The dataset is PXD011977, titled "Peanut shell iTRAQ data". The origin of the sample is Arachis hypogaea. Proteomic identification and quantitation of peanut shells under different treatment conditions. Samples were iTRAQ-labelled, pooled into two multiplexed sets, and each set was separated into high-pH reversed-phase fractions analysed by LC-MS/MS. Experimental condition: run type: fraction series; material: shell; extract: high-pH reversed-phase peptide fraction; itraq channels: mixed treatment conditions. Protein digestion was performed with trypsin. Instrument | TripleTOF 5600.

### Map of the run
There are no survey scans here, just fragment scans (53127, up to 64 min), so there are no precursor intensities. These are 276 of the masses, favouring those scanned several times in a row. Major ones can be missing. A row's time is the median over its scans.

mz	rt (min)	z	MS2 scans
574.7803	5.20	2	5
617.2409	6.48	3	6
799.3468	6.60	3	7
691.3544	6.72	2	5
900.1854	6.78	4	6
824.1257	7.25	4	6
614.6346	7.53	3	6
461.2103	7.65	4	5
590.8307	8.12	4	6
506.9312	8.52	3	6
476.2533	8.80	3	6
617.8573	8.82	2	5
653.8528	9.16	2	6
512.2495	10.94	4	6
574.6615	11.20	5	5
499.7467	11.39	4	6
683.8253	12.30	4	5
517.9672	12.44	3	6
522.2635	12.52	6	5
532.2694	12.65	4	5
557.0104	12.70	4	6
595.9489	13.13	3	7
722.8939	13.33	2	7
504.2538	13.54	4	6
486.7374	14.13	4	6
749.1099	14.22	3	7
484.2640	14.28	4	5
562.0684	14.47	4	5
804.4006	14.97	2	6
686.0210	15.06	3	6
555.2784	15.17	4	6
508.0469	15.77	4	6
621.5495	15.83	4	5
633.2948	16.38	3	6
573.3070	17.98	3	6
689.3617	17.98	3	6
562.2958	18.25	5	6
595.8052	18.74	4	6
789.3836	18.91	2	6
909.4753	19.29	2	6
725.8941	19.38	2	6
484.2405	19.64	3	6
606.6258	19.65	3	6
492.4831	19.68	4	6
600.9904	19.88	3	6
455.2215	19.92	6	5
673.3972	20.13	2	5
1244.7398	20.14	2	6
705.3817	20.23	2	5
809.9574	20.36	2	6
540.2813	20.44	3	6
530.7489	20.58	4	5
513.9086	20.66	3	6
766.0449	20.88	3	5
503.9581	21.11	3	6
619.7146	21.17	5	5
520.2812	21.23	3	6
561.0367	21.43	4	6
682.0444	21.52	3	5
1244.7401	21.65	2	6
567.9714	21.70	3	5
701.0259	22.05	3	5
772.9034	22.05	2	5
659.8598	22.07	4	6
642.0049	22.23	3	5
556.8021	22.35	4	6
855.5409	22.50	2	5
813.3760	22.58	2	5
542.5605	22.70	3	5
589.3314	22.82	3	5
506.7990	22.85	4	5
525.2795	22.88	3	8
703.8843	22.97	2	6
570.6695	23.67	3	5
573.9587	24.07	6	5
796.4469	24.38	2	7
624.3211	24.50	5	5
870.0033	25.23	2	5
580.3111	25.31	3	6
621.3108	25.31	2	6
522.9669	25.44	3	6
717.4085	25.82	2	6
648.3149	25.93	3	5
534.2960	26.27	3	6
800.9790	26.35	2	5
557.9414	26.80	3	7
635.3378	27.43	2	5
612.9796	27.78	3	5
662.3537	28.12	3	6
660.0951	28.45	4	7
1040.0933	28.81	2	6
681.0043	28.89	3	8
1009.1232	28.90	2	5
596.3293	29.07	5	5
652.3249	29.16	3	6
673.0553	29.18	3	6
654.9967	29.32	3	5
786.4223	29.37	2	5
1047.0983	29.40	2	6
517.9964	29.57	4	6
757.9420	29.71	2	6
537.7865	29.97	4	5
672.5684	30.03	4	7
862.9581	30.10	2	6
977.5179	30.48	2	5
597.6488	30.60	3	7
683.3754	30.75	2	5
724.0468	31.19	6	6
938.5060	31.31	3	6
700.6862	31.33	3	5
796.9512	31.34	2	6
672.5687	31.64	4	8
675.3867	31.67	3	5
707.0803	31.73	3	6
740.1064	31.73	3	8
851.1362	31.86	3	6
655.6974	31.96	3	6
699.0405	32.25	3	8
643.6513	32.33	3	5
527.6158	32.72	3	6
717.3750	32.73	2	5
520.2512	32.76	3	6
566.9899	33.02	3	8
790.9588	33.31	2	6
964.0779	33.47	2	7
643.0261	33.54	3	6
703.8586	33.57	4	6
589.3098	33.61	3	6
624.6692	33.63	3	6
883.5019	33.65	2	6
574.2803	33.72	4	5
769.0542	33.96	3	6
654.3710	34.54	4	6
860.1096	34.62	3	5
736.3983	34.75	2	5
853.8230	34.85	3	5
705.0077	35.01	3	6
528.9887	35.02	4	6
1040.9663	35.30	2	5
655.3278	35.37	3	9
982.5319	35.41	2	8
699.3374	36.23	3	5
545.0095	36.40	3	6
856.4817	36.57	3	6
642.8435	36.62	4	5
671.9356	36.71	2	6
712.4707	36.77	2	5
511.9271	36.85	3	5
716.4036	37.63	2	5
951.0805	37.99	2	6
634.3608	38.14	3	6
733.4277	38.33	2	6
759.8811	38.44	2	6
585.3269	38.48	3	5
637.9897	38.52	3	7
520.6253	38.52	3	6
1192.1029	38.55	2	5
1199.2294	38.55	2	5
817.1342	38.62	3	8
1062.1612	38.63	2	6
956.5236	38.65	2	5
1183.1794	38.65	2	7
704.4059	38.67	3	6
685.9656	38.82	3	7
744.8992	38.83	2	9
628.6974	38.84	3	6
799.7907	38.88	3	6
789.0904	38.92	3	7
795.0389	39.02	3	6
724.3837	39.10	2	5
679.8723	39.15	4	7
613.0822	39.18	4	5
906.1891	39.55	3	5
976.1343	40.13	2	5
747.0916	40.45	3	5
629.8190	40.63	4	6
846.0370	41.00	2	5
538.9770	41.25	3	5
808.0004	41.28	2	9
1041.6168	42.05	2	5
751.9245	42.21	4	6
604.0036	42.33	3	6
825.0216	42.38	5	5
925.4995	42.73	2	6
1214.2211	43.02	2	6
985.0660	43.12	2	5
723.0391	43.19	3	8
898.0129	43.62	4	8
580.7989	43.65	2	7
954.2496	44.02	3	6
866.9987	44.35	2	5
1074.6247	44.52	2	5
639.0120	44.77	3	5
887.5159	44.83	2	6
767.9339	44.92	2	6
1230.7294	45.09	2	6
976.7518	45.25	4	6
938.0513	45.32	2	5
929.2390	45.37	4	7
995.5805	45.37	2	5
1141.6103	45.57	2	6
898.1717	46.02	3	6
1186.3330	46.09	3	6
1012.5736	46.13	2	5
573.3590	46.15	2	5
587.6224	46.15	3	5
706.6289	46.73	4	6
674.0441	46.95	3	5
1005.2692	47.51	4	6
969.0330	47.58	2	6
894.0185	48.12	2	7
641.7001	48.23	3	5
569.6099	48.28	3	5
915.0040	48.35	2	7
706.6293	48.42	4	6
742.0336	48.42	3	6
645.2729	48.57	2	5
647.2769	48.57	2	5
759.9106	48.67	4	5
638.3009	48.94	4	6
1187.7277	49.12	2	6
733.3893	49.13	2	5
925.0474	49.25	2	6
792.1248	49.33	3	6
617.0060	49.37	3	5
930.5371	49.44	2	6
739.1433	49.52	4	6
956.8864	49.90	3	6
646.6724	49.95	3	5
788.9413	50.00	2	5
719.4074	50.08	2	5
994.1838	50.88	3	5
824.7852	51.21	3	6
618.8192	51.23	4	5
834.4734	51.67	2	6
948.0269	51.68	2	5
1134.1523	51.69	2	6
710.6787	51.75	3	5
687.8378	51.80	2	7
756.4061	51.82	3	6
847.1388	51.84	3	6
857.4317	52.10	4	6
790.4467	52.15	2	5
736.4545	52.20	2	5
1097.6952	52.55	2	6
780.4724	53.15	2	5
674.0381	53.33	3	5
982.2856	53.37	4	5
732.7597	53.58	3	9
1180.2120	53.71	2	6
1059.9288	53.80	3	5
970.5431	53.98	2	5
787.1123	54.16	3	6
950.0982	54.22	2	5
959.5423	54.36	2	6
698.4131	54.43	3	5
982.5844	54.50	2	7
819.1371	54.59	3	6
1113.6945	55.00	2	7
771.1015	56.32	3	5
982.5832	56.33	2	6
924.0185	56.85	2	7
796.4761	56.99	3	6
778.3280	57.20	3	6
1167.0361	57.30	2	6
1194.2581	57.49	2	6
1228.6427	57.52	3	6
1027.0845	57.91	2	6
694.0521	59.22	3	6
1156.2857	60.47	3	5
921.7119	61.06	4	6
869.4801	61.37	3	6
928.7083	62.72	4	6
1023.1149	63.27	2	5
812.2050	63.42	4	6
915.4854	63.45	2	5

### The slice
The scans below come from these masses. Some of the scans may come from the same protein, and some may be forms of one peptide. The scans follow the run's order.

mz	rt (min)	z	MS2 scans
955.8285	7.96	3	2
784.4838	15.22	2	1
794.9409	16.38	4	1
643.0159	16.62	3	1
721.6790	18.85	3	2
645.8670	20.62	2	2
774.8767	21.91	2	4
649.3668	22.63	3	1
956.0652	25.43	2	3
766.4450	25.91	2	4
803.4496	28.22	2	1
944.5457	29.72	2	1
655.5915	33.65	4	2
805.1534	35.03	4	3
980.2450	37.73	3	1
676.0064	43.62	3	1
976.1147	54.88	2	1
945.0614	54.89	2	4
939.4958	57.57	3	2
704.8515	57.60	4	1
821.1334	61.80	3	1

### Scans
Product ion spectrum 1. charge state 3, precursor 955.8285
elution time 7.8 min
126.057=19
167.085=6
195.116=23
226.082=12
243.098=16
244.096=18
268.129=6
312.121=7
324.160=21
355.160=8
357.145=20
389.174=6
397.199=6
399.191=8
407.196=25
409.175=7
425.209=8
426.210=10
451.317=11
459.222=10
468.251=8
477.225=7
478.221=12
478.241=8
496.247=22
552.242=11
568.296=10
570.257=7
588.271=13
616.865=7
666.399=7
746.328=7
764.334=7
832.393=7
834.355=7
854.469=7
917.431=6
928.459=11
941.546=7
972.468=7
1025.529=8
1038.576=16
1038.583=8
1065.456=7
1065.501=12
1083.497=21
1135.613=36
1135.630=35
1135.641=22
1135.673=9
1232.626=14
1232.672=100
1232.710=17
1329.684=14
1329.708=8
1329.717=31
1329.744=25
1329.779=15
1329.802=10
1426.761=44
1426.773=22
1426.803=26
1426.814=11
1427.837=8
Ions assigned: 1232.67: y9 | 1135.63: y8 | 1329.74: y10 | 1426.77: y11 | 357.15: b3 | 1038.58: y7 | 243.10: b2 | 451.32: y1 | 834.36: b8-H2O | 666.40: y3
Peptide matches: {"(ac)-AENPPETAPSTSSQPPPPPSSTSQK(itraq8)": "fairly confident"}
Source protein: Transmembrane protein (Ahy_A04g020344, A0A445DHK4)

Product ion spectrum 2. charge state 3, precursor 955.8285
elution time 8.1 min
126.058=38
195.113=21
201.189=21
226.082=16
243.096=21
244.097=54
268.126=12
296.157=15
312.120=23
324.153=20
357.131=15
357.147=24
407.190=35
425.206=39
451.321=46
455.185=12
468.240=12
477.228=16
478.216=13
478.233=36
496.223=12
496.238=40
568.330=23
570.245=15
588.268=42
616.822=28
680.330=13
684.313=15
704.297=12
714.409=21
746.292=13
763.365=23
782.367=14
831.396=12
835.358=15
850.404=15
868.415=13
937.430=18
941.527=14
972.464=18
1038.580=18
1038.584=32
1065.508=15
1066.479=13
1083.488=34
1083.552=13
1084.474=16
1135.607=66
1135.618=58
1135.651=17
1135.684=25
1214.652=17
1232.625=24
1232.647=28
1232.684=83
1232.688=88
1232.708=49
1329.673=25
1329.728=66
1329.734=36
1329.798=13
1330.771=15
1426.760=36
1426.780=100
The same precursor as scan 1 and at about the same time. Recurring here: that scan's b2, b3, y1, y7, y8, y9, y10 and y11.
Ions assigned: 1426.78: y11 | 1232.68: y9 | 1135.62: y8 | 451.32: y1 | 588.27: int. PSTSSQ | 425.21: int. PPET | 1329.73: y10 | 357.15: b3 | 243.10: b2 | 1038.58: y7 | 1214.65: y9-H2O | 835.36: b8-NH3 | 941.53: y6
Peptide matches: {"(ac)-AENPPETAPSTSSQPPPPPSSTSQK(itraq8)": "fairly confident"}
Source protein: Transmembrane protein (Ahy_A04g020344, A0A445DHK4)

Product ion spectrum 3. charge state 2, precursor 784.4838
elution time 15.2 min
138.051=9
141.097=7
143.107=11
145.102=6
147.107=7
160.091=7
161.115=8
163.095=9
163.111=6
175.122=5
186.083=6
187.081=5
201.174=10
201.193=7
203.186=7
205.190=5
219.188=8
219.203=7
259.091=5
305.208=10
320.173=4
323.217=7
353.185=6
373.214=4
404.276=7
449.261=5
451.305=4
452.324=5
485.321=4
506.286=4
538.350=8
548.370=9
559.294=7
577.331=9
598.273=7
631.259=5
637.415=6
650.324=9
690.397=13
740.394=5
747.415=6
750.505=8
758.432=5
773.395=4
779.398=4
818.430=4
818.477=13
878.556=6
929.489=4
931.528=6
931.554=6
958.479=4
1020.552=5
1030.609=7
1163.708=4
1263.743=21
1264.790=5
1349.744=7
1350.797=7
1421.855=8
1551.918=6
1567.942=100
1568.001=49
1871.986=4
Ions assigned: 690.40: b4 | 818.48: b6 | 577.33: b3 | 538.35: y2 | 750.51: y4 | 1030.61: b8 | 931.55: b7 | 878.56: y6 | 637.42: y3 | 449.26: b2
Peptide matches: {"(itraq8)-GSQLGAIVSK(itraq8)": "fairly confident"}
Source protein: NAD(P)H-hydrate epimerase (Ahy_A08g038486, A0A445BTK6)

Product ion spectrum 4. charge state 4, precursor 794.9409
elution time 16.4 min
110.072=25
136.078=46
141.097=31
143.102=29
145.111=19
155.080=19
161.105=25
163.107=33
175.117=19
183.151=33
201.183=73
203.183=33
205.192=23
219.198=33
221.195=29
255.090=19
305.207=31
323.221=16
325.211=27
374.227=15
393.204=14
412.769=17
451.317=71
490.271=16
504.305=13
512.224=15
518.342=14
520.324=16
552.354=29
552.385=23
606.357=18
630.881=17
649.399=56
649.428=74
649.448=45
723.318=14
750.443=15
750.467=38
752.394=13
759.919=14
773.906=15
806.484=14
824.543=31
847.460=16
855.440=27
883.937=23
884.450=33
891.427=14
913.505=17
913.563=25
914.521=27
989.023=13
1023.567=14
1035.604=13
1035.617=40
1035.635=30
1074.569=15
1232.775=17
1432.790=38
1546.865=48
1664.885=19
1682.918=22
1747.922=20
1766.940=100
Ions assigned: 1766.94: b11 | 649.43: y3 | 451.32: y1 | 1546.87: b9 | 136.08: immonium Y | 750.47: y4 | 1432.79: b8 | 824.54: b2 | 1035.64: b4 | 325.21: y3^2+ | 412.77: b2^2+ | 630.88: b6^2+ | 1074.57: b15-NH3^2+ | 1023.57: b14-H2O^2+ | 989.02: b13^2+
Peptide matches: {"(itraq8)-SK(itraq8)PNPQGDNYGPISTVYTPTK(itraq8)": "confident"}
Source protein: Lipoxygenase (Ahy_A09g045482, A0A445BMH6)

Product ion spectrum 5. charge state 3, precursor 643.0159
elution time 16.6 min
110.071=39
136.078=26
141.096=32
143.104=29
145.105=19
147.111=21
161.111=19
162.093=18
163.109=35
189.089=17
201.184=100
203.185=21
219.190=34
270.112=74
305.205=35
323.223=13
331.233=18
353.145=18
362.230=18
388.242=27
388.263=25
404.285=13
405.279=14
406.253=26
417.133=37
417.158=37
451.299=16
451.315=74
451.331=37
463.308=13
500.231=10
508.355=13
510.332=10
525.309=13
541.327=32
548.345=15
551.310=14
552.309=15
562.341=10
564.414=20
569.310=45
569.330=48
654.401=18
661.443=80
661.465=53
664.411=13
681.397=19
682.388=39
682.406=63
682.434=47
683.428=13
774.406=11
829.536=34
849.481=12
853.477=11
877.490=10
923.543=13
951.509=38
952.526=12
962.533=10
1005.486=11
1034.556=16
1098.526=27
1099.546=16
Ions assigned: 451.32: y1 | 682.41: b3 | 661.47: y3 | 569.33: b2 | 951.51: b6 | 829.54: y5 | 541.33: a2 | 1098.53: b7 | 136.08: immonium Y | 406.25: b1 | 331.23: y3^2+ | 654.40: a3 | 551.31: b2-H2O
Peptide matches: {"(itraq8)-TYLPGDM(ox)PAPLK(itraq8)": "confident"}
Source protein: Lipoxygenase (Ahy_A09g045482, A0A445BMH6)

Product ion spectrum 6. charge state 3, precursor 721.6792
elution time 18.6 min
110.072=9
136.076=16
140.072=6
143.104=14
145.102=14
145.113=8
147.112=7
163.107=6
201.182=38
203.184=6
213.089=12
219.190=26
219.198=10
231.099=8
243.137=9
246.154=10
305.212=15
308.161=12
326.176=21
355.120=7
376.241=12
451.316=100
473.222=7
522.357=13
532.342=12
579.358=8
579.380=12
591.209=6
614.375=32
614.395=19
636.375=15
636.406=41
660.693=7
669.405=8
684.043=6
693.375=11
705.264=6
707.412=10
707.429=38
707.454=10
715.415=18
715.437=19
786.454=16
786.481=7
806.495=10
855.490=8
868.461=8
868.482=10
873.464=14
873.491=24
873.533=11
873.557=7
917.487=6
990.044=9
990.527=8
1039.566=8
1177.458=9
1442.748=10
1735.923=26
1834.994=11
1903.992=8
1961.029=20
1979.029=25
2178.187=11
Ions assigned: 451.32: y1 | 614.38: y2 | 873.49: y5 | 326.18: b3-H2O | 715.44: y3 | 786.45: y4 | 136.08: immonium Y | 305.21: intact tag | 213.09: b2-H2O | 1177.46: b10 | 231.10: b2 | 855.49: y5-H2O | 473.22: b4
Peptide matches: {"ETIESMDEQNLSATYK(itraq8)": "confident"}
Source protein: Bet v I/Major latex protein domain-containing protein (Ahy_A08g040421, A0A445BZ50)

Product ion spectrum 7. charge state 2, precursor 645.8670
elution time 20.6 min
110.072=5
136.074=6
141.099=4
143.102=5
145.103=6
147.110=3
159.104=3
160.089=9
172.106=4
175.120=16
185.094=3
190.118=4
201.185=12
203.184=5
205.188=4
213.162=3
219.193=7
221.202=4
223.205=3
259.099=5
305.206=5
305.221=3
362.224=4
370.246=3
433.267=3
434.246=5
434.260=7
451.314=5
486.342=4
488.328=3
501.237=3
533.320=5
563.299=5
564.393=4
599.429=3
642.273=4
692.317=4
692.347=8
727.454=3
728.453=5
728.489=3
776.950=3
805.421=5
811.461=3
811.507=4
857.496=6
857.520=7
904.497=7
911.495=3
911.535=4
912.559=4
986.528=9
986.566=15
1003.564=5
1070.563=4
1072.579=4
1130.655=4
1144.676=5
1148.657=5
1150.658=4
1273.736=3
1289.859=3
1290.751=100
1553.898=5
Ions assigned: 175.12: y1 | 692.35: b3 | 904.50: b5 | 857.52: y7 | 434.26: b1 | 563.30: b2 | 805.42: b4 | 1003.56: b6 | 728.45: y6 | 486.34: y4 | 370.25: y3-NH3 | 599.43: y5
Peptide matches: {"(itraq8)-EEELVVLR": "fairly confident"}
Source protein: Lipoxygenase (Ahy_A09g045482, A0A445BMH6)

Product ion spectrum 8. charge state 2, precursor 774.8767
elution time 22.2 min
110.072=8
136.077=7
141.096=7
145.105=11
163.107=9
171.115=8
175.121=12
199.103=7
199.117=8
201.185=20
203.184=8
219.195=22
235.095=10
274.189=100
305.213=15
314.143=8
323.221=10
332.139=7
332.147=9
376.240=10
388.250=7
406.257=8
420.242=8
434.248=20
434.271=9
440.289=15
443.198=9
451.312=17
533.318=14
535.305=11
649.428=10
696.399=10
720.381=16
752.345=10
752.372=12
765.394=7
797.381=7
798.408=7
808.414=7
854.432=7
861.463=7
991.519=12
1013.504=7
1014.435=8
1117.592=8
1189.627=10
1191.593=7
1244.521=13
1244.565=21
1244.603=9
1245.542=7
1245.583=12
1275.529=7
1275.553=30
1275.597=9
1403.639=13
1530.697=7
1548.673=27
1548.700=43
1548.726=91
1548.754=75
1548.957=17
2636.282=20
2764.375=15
Ions assigned: 274.19: y2 | 1275.55: b8 | 305.21: intact tag | 175.12: y1 | 535.31: b2 | 752.35: y6 | 406.26: b1 | 1014.44: y8 | 1013.50: b6-H2O | 797.38: b4
Peptide matches: {"(itraq8)-TEFDSFEDVR": "confident"}
Source protein: Lipoxygenase (Ahy_A09g045482, A0A445BMH6)

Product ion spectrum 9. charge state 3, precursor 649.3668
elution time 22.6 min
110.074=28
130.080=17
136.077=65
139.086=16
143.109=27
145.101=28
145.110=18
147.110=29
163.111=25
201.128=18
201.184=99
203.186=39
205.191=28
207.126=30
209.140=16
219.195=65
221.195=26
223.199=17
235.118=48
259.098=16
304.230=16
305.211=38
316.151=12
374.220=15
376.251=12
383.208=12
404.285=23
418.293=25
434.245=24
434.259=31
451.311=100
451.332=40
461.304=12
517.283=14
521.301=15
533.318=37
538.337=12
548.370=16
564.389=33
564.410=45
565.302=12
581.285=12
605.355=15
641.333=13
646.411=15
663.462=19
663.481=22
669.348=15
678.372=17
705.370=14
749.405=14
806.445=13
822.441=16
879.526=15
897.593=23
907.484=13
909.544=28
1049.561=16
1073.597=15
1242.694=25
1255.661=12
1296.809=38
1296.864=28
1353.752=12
Ions assigned: 451.31: y1 | 564.41: y2 | 434.26: b1 | 110.07: immonium H | 897.59: y5 | 663.46: y3 | 822.44: b5 | 1049.56: b7 | 581.29: b2
Peptide matches: {"(itraq8)-EM(ox)IAGLNPHVIK(itraq8)": "confident"}
Source protein: Lipoxygenase (Ahy_A09g045482, A0A445BMH6)

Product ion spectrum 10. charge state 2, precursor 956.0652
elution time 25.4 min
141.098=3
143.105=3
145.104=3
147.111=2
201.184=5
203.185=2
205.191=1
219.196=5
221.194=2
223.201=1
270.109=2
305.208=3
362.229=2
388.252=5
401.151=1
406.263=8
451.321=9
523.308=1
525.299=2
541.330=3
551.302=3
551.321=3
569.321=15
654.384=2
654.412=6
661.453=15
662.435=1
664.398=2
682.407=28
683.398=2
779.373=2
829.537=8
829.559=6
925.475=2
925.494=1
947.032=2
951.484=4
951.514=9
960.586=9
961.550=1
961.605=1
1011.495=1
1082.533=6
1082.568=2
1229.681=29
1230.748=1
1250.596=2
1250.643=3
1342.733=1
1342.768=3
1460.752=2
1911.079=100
Compared with scan 5, the neutral mass is about 15.91 Da lighter. The peaks in common include that scan's b1, b2, b3, b6, y1, y3 and y5.
Ions assigned: 1911.08: precursor | 1229.68: y9 | 682.41: b3 | 569.32: b2 | 661.45: y3 | 951.51: b6 | 451.32: y1 | 960.59: y6 | 406.26: b1 | 829.54: y5 | 1082.53: b7 | 654.41: a3 | 1250.64: b9 | 541.33: a2 | 551.32: b2-H2O | 1342.77: y10 | 947.03: precursor-H2O^2+ | 664.40: b3-H2O | 270.11: int. PGD | 1460.75: b11 | 401.15: int. PGDM
Peptide matches: {"(itraq8)-TYLPGDMPAPLK(itraq8)": "confident"}
Source protein: Lipoxygenase (Ahy_A09g045482, A0A445BMH6)

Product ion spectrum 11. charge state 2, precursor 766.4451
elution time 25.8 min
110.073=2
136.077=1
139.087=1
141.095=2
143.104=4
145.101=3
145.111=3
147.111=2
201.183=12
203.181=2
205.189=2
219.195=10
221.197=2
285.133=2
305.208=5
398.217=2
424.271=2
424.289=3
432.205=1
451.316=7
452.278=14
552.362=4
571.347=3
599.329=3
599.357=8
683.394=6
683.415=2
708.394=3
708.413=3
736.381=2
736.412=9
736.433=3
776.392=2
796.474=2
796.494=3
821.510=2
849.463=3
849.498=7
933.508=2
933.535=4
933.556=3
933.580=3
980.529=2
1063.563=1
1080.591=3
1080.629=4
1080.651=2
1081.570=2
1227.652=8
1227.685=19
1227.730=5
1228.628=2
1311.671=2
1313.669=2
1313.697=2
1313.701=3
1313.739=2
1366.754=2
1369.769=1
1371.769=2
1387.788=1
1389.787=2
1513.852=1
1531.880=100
Ions assigned: 452.28: b1 | 736.41: b3 | 599.36: b2 | 451.32: y1 | 849.50: b4 | 1080.63: y6 | 552.36: y2 | 933.56: y5 | 571.35: a2 | 424.29: a1 | 708.41: a3 | 796.49: y4 | 110.07: immonium H | 683.42: y3 | 980.53: b5 | 1081.57: b6 | 1063.56: b6-H2O
Peptide matches: {"(itraq8)-FFHLMTK(itraq8)": "confident"}
Source protein: Bet v I/Major latex protein domain-containing protein (Ahy_A08g040421, A0A445BZ50)

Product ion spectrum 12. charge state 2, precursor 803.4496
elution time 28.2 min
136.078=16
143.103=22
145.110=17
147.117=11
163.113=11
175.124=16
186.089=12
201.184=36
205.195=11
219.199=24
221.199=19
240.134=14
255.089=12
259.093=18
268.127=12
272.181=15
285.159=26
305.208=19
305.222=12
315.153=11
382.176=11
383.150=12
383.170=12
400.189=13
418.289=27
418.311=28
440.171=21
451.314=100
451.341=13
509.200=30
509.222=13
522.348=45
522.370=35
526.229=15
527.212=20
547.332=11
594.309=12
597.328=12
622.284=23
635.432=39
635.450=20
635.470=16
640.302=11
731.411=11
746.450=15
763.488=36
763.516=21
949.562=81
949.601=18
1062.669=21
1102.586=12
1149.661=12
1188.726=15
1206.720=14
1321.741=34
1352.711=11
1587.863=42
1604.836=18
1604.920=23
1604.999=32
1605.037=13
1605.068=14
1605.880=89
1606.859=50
Ions assigned: 451.31: y1 | 1605.88: precursor | 949.56: y5 | 522.35: y2 | 635.43: y3 | 763.49: y4 | 1321.74: y9 | 285.16: b3 | 1062.67: y6 | 440.17: b5-NH3 | 527.21: b6-NH3 | 1188.73: y8-H2O | 526.23: b6-H2O | 1206.72: y8 | 400.19: b4 | 268.13: b3-NH3 | 186.09: b2 | 383.15: b4-NH3 | 382.18: b4-H2O | 640.30: b7-NH3
Peptide matches: {"QGVDGSIWQLAK(itraq8)": "confident"}
Source protein: Lipoxygenase (Ahy_A09g045482, A0A445BMH6)

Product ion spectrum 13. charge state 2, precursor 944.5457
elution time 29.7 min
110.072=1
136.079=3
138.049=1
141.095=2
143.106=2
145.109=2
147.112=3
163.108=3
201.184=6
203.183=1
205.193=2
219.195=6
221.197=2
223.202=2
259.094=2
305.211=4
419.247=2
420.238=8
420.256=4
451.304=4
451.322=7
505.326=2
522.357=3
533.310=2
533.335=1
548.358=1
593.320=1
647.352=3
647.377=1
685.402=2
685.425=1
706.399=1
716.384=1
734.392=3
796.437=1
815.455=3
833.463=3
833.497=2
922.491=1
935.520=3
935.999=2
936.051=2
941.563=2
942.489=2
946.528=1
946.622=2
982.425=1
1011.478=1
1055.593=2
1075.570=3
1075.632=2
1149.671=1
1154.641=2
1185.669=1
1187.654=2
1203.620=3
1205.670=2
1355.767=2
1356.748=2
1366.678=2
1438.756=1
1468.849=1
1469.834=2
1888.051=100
Ions assigned: 420.24: b1 | 451.32: y1 | 136.08: immonium Y | 935.52: precursor-H2O^2+ | 833.46: b5 | 815.46: b5-H2O | 522.36: y2 | 734.39: b4 | 1055.59: y6 | 505.33: a2 | 1355.77: y9 | 647.38: b3 | 685.43: y3 | 716.38: b4-H2O | 533.34: b2 | 1185.67: b8-H2O | 796.44: y4-NH3 | 1468.85: y10
Peptide matches: {"(itraq8)-DINSVLEQYAK(itraq8)": "confident"}
Source protein: Uridine kinase (Ahy_B06g084787, A0A444YSR8)

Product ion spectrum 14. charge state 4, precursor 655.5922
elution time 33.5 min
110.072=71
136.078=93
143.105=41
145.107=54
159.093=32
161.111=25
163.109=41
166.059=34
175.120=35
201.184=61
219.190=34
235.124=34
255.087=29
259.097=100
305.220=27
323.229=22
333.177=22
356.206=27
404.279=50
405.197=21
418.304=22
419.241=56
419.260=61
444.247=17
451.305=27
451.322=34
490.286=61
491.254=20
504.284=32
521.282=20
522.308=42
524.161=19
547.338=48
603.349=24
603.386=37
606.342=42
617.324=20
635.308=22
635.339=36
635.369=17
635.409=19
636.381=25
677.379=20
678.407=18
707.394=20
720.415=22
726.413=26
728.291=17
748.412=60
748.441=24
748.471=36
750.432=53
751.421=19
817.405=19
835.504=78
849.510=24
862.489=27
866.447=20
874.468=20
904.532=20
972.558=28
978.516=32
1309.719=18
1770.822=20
Ions assigned: none made
Peptide matches: no reliable match

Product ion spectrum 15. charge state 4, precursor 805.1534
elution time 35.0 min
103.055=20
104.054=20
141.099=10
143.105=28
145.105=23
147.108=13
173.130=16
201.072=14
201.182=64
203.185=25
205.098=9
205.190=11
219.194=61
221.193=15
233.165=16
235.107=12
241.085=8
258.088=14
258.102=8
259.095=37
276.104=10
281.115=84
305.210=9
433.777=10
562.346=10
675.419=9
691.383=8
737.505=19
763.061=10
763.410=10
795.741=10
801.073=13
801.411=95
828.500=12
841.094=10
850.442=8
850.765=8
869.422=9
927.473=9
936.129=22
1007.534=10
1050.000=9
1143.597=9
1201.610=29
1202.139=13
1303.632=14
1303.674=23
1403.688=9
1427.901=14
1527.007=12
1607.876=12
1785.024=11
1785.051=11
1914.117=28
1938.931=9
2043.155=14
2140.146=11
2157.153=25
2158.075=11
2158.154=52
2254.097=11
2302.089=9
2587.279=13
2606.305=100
Ions assigned: 2606.31: b14 | 801.41: b12^3+ | 281.12: y2 | 2158.15: b10 | 1201.61: b12^2+ | 1914.12: b8 | 1303.67: b14^2+ | 104.05: immonium M | 737.51: b1 | 2043.16: b9 | 1427.90: b4 | 828.50: b6^2+ | 1785.05: b7 | 2140.15: b10-H2O | 562.35: int. EK(itraq8) | 433.78: b2^2+ | 763.06: b11^3+ | 1403.69: b16-H2O^2+ | 305.21: intact tag | 205.10: int. FG | 850.44: b13^3+
Peptide matches: {"(itraq8)-K(itraq8)EEK(itraq8)VEEEEDEDFGMSLFD": "confident"}
Source protein: 60S acidic ribosomal protein P3 (Ahy_A03g010636, A0A445DN04)

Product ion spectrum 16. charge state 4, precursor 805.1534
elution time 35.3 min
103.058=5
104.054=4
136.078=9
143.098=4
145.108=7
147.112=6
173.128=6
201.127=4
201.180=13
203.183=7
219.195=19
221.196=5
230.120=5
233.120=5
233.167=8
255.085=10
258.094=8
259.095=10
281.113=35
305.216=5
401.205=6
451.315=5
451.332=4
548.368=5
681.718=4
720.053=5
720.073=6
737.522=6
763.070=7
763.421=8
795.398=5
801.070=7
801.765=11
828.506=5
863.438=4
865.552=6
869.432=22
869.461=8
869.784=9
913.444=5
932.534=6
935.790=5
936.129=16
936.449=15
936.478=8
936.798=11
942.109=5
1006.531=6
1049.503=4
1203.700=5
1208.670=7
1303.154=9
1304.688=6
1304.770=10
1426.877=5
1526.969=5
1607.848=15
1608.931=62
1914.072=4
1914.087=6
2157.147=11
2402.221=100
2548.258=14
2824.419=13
Same precursor as scan 15 and at about the same time. Recurring here: scan 15's b1, b6^2+, b8, b11^3+ and y2.
Ions assigned: 2402.22: b12 | 281.11: y2 | 869.43: b14^3+ | 2824.42: b16 | 763.07: b11^3+ | 1914.09: b8 | 737.52: b1 | 720.05: b10^3+ | 1526.97: b5 | 828.51: b6^2+ | 681.72: b9^3+ | 104.05: immonium M
Peptide matches: {"(itraq8)-K(itraq8)EEK(itraq8)VEEEEDEDFGMSLFD": "confident"}
Source protein: 60S acidic ribosomal protein P3 (Ahy_A03g010636, A0A445DN04)

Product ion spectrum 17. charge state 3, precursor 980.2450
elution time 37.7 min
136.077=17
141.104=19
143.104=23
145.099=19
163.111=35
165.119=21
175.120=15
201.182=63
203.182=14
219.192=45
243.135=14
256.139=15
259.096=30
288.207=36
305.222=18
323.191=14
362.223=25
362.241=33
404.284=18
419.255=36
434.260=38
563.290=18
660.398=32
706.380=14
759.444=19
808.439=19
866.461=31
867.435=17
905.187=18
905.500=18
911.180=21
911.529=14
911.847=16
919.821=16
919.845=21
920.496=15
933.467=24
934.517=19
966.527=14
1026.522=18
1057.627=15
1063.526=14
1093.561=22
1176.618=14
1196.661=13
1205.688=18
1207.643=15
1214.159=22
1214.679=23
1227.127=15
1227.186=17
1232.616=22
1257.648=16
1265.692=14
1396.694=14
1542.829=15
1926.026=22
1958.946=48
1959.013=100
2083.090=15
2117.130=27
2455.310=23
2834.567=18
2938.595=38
Ions assigned: none made
Peptide matches: unknown

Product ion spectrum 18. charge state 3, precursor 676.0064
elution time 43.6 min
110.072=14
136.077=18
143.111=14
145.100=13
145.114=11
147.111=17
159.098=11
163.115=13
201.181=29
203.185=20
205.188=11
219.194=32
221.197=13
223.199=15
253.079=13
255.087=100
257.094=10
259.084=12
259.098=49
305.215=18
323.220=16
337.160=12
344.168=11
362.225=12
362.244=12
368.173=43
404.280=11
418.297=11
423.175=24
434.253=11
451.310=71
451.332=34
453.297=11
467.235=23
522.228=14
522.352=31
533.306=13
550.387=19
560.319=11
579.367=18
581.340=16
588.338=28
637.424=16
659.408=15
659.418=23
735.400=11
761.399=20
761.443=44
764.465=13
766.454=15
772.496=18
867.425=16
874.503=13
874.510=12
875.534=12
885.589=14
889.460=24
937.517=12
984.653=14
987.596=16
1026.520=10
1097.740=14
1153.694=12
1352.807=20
Ions assigned: none made
Peptide matches: none found

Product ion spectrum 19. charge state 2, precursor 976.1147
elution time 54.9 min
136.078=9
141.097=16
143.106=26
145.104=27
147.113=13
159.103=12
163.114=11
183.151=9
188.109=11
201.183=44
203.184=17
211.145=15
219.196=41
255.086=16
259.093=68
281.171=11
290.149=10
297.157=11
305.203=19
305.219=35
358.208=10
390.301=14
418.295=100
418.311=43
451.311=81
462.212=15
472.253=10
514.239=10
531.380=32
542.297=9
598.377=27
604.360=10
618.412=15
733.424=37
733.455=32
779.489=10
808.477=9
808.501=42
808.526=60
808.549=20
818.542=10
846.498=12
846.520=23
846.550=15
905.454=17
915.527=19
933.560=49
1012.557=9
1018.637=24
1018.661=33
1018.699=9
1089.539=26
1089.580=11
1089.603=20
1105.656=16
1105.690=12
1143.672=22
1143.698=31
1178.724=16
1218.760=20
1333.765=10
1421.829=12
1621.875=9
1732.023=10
Ions assigned: 418.30: b1 | 451.31: y1 | 808.53: y4 | 933.56: b6 | 1018.66: y6 | 531.38: b2 | 1143.70: b8 | 598.38: y2 | 846.52: b5 | 1218.76: y8 | 915.53: b6-H2O | 618.41: b3 | 390.30: a1 | 1105.69: y7
Peptide matches: {"(itraq8)-ILSDLSPIPLFK(itraq8)": "confident"}
Source protein: Lipoxygenase (Ahy_A09g045482, A0A445BMH6)

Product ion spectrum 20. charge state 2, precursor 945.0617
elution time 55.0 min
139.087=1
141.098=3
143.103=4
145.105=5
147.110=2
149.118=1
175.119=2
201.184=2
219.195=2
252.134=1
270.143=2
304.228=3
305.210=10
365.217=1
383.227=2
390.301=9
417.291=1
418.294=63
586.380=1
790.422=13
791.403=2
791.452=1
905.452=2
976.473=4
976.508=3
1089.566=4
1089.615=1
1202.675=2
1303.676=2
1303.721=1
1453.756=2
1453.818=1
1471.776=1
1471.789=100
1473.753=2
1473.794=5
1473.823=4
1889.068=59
Ions assigned: 1471.79: y15 | 418.29: b1 | 1889.07: precursor | 790.42: y8 | 305.21: intact tag | 390.30: a1 | 976.47: y10 | 1089.57: y11 | 383.23: int. PATL | 1453.76: y15-H2O | 175.12: y1 | 270.14: int. PAT | 905.45: y9 | 1202.68: y12 | 1303.72: y13 | 252.13: int. PAT-H2O | 586.38: b3
Peptide matches: {"(itraq8)-IPATLIADSAAAALMR": "confident"}
Source protein: Methylthioribose-1-phosphate isomerase (Ahy_A08g040718, A0A445C039)

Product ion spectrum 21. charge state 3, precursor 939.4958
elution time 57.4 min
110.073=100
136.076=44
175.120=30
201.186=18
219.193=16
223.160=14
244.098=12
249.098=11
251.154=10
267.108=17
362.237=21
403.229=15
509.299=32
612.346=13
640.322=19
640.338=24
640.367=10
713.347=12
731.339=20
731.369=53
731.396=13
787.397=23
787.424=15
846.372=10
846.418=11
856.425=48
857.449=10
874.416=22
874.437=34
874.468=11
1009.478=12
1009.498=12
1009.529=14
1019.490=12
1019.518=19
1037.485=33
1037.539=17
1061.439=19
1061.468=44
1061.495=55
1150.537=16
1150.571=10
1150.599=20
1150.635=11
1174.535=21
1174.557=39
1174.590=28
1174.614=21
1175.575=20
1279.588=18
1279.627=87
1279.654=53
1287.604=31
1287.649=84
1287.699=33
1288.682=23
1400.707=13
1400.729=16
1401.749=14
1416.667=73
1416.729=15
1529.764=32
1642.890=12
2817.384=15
Ions assigned: 110.07: immonium H | 1279.63: b8 | 1287.65: y11 | 1416.67: b9 | 1061.50: y9 | 731.37: y6 | 856.43: b5-H2O | 136.08: immonium Y | 1174.56: y10 | 874.44: b5 | 1529.76: b10 | 509.30: b2 | 175.12: y1 | 640.34: b3 | 362.24: b1 | 1150.60: b7 | 267.11: int. EH | 1400.73: y12 | 403.23: y3 | 787.42: b4 | 612.35: a3 | 713.35: y6-H2O | 1642.89: b11 | 1019.49: b6-H2O | 249.10: int. EH-H2O
Peptide matches: {"(itraq8)-GFMFSYLEHILLSQDQAEVER": "confident"}
Source protein: Ubiquitin thioesterase (Ahy_A10g050997, A0A445BB38)

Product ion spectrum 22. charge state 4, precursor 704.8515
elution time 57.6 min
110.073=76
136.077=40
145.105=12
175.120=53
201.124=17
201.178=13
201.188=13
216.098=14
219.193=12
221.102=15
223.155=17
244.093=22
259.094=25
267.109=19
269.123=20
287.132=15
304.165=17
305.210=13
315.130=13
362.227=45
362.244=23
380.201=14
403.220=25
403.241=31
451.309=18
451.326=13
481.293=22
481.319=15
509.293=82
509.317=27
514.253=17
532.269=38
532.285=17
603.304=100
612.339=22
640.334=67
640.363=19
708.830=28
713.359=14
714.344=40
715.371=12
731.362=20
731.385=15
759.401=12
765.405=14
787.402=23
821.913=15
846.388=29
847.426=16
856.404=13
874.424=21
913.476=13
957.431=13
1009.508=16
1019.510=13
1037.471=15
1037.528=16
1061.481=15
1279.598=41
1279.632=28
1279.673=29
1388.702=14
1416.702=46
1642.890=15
The same neutral mass as scan 21, in a different charge state and at about the same time. The peaks in common include scan 21's b3, b5, b8, b11, y1, y3, y6 and y9.
Ions assigned: 603.30: y5 | 509.29: b2 | 110.07: immonium H | 640.33: b3 | 175.12: y1 | 1416.70: b9 | 362.23: b1 | 714.34: y6-NH3 | 136.08: immonium Y | 532.27: y4 | 846.39: y7 | 1279.63: b8 | 403.22: y3 | 787.40: b4 | 612.34: a3 | 244.09: int. QD | 874.42: b5 | 731.36: y6 | 267.11: int. EH | 304.17: y2 | 201.12: int. LS | 514.25: y4-H2O | 287.13: y2-NH3 | 1061.48: y9 | 1642.89: b11 | 765.41: b10^2+ | 713.36: y6-H2O | 216.10: int. SQ | 305.21: intact tag | 315.13: int. DQA | 1019.51: b6-H2O | 957.43: y8-NH3
Peptide matches: {"(itraq8)-GFMFSYLEHILLSQDQAEVER": "confident"}
Source protein: Ubiquitin thioesterase (Ahy_A10g050997, A0A445BB38)

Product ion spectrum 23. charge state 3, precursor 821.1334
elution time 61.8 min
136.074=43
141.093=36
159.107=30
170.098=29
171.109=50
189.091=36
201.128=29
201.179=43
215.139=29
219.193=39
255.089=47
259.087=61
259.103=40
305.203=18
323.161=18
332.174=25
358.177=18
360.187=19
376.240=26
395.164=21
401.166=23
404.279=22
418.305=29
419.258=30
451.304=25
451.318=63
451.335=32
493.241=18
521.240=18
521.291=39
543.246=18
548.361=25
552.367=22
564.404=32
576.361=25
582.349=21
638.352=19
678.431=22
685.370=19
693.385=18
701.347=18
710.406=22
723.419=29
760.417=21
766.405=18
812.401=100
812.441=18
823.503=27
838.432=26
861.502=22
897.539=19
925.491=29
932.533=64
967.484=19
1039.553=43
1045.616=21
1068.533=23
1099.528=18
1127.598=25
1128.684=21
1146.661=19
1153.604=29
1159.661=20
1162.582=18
Ions assigned: 932.53: b7 | 451.32: y1 | 136.07: immonium Y | 823.50: y4 | 548.36: a3 | 576.36: b3 | 861.50: b6 | 710.41: y3 | 1045.62: b8 | 582.35: y2 | 1146.66: b9 | 693.39: y3-NH3
Peptide matches: {"(itraq8)-ASLLGDAITYITDLQMK(itraq8)": "confident"}
Source protein: Transcription factor (Ahy_B02g058449, A0A445AEP3)

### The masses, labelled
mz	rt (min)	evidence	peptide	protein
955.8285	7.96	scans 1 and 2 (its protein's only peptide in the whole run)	(ac)-AENPPETAPSTSSQPPPPPSSTSQK(itraq8)	Transmembrane protein (A0A445DHK4) (rests on one peptide)
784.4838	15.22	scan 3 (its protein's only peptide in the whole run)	(itraq8)-GSQLGAIVSK(itraq8)	NAD(P)H-hydrate epimerase (A0A445BTK6) (rests on one peptide)
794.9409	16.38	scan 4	(itraq8)-SK(itraq8)PNPQGDNYGPISTVYTPTK(itraq8)	Lipoxygenase (A0A445BMH6)
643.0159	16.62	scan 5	(itraq8)-TYLPGDM(ox)PAPLK(itraq8)	Lipoxygenase (A0A445BMH6)
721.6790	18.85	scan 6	ETIESMDEQNLSATYK(itraq8)	Bet v I/Major latex protein domain-containing protein (A0A445BZ50)
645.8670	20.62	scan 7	(itraq8)-EEELVVLR	Lipoxygenase (A0A445BMH6)
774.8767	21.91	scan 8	(itraq8)-TEFDSFEDVR	Lipoxygenase (A0A445BMH6)
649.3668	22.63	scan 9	(itraq8)-EM(ox)IAGLNPHVIK(itraq8)	Lipoxygenase (A0A445BMH6)
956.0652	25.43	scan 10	(itraq8)-TYLPGDMPAPLK(itraq8)	Lipoxygenase (A0A445BMH6)
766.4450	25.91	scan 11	(itraq8)-FFHLMTK(itraq8)	Bet v I/Major latex protein domain-containing protein (A0A445BZ50)
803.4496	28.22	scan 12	QGVDGSIWQLAK(itraq8)	Lipoxygenase (A0A445BMH6)
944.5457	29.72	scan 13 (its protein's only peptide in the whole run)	(itraq8)-DINSVLEQYAK(itraq8)	Uridine kinase (A0A444YSR8) (rests on one peptide)
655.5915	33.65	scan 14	unassigned	-
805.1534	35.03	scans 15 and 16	(itraq8)-K(itraq8)EEK(itraq8)VEEEEDEDFGMSLFD	60S acidic ribosomal protein P3 (A0A445DN04)
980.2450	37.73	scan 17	unassigned	-
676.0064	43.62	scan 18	unassigned	-
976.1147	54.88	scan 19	(itraq8)-ILSDLSPIPLFK(itraq8)	Lipoxygenase (A0A445BMH6)
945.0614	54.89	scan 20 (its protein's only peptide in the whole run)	(itraq8)-IPATLIADSAAAALMR	Methylthioribose-1-phosphate isomerase (A0A445C039) (rests on one peptide)
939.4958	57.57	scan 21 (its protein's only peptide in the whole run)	(itraq8)-GFMFSYLEHILLSQDQAEVER	Ubiquitin thioesterase (A0A445BB38) (rests on one peptide)
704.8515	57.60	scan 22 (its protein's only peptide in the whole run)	(itraq8)-GFMFSYLEHILLSQDQAEVER	Ubiquitin thioesterase (A0A445BB38) (rests on one peptide)
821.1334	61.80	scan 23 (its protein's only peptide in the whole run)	(itraq8)-ASLLGDAITYITDLQMK(itraq8)	Transcription factor (A0A445AEP3) (rests on one peptide)

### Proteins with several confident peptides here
- Scans 4, 5, 7, 8, 9, 10, 12 and 19: 7 peptides of Lipoxygenase (Ahy_A09g045482, A0A445BMH6). These scans cover residues 176-187, 191-198, 308-317, 330-341, 376-387 and 479-511 of its 867 residues.
- Scans 6 and 11: 2 peptides of Bet v I/Major latex protein domain-containing protein (Ahy_A08g040421, A0A445BZ50). These scans cover residues 20-26 and 72-87 of its 153 residues.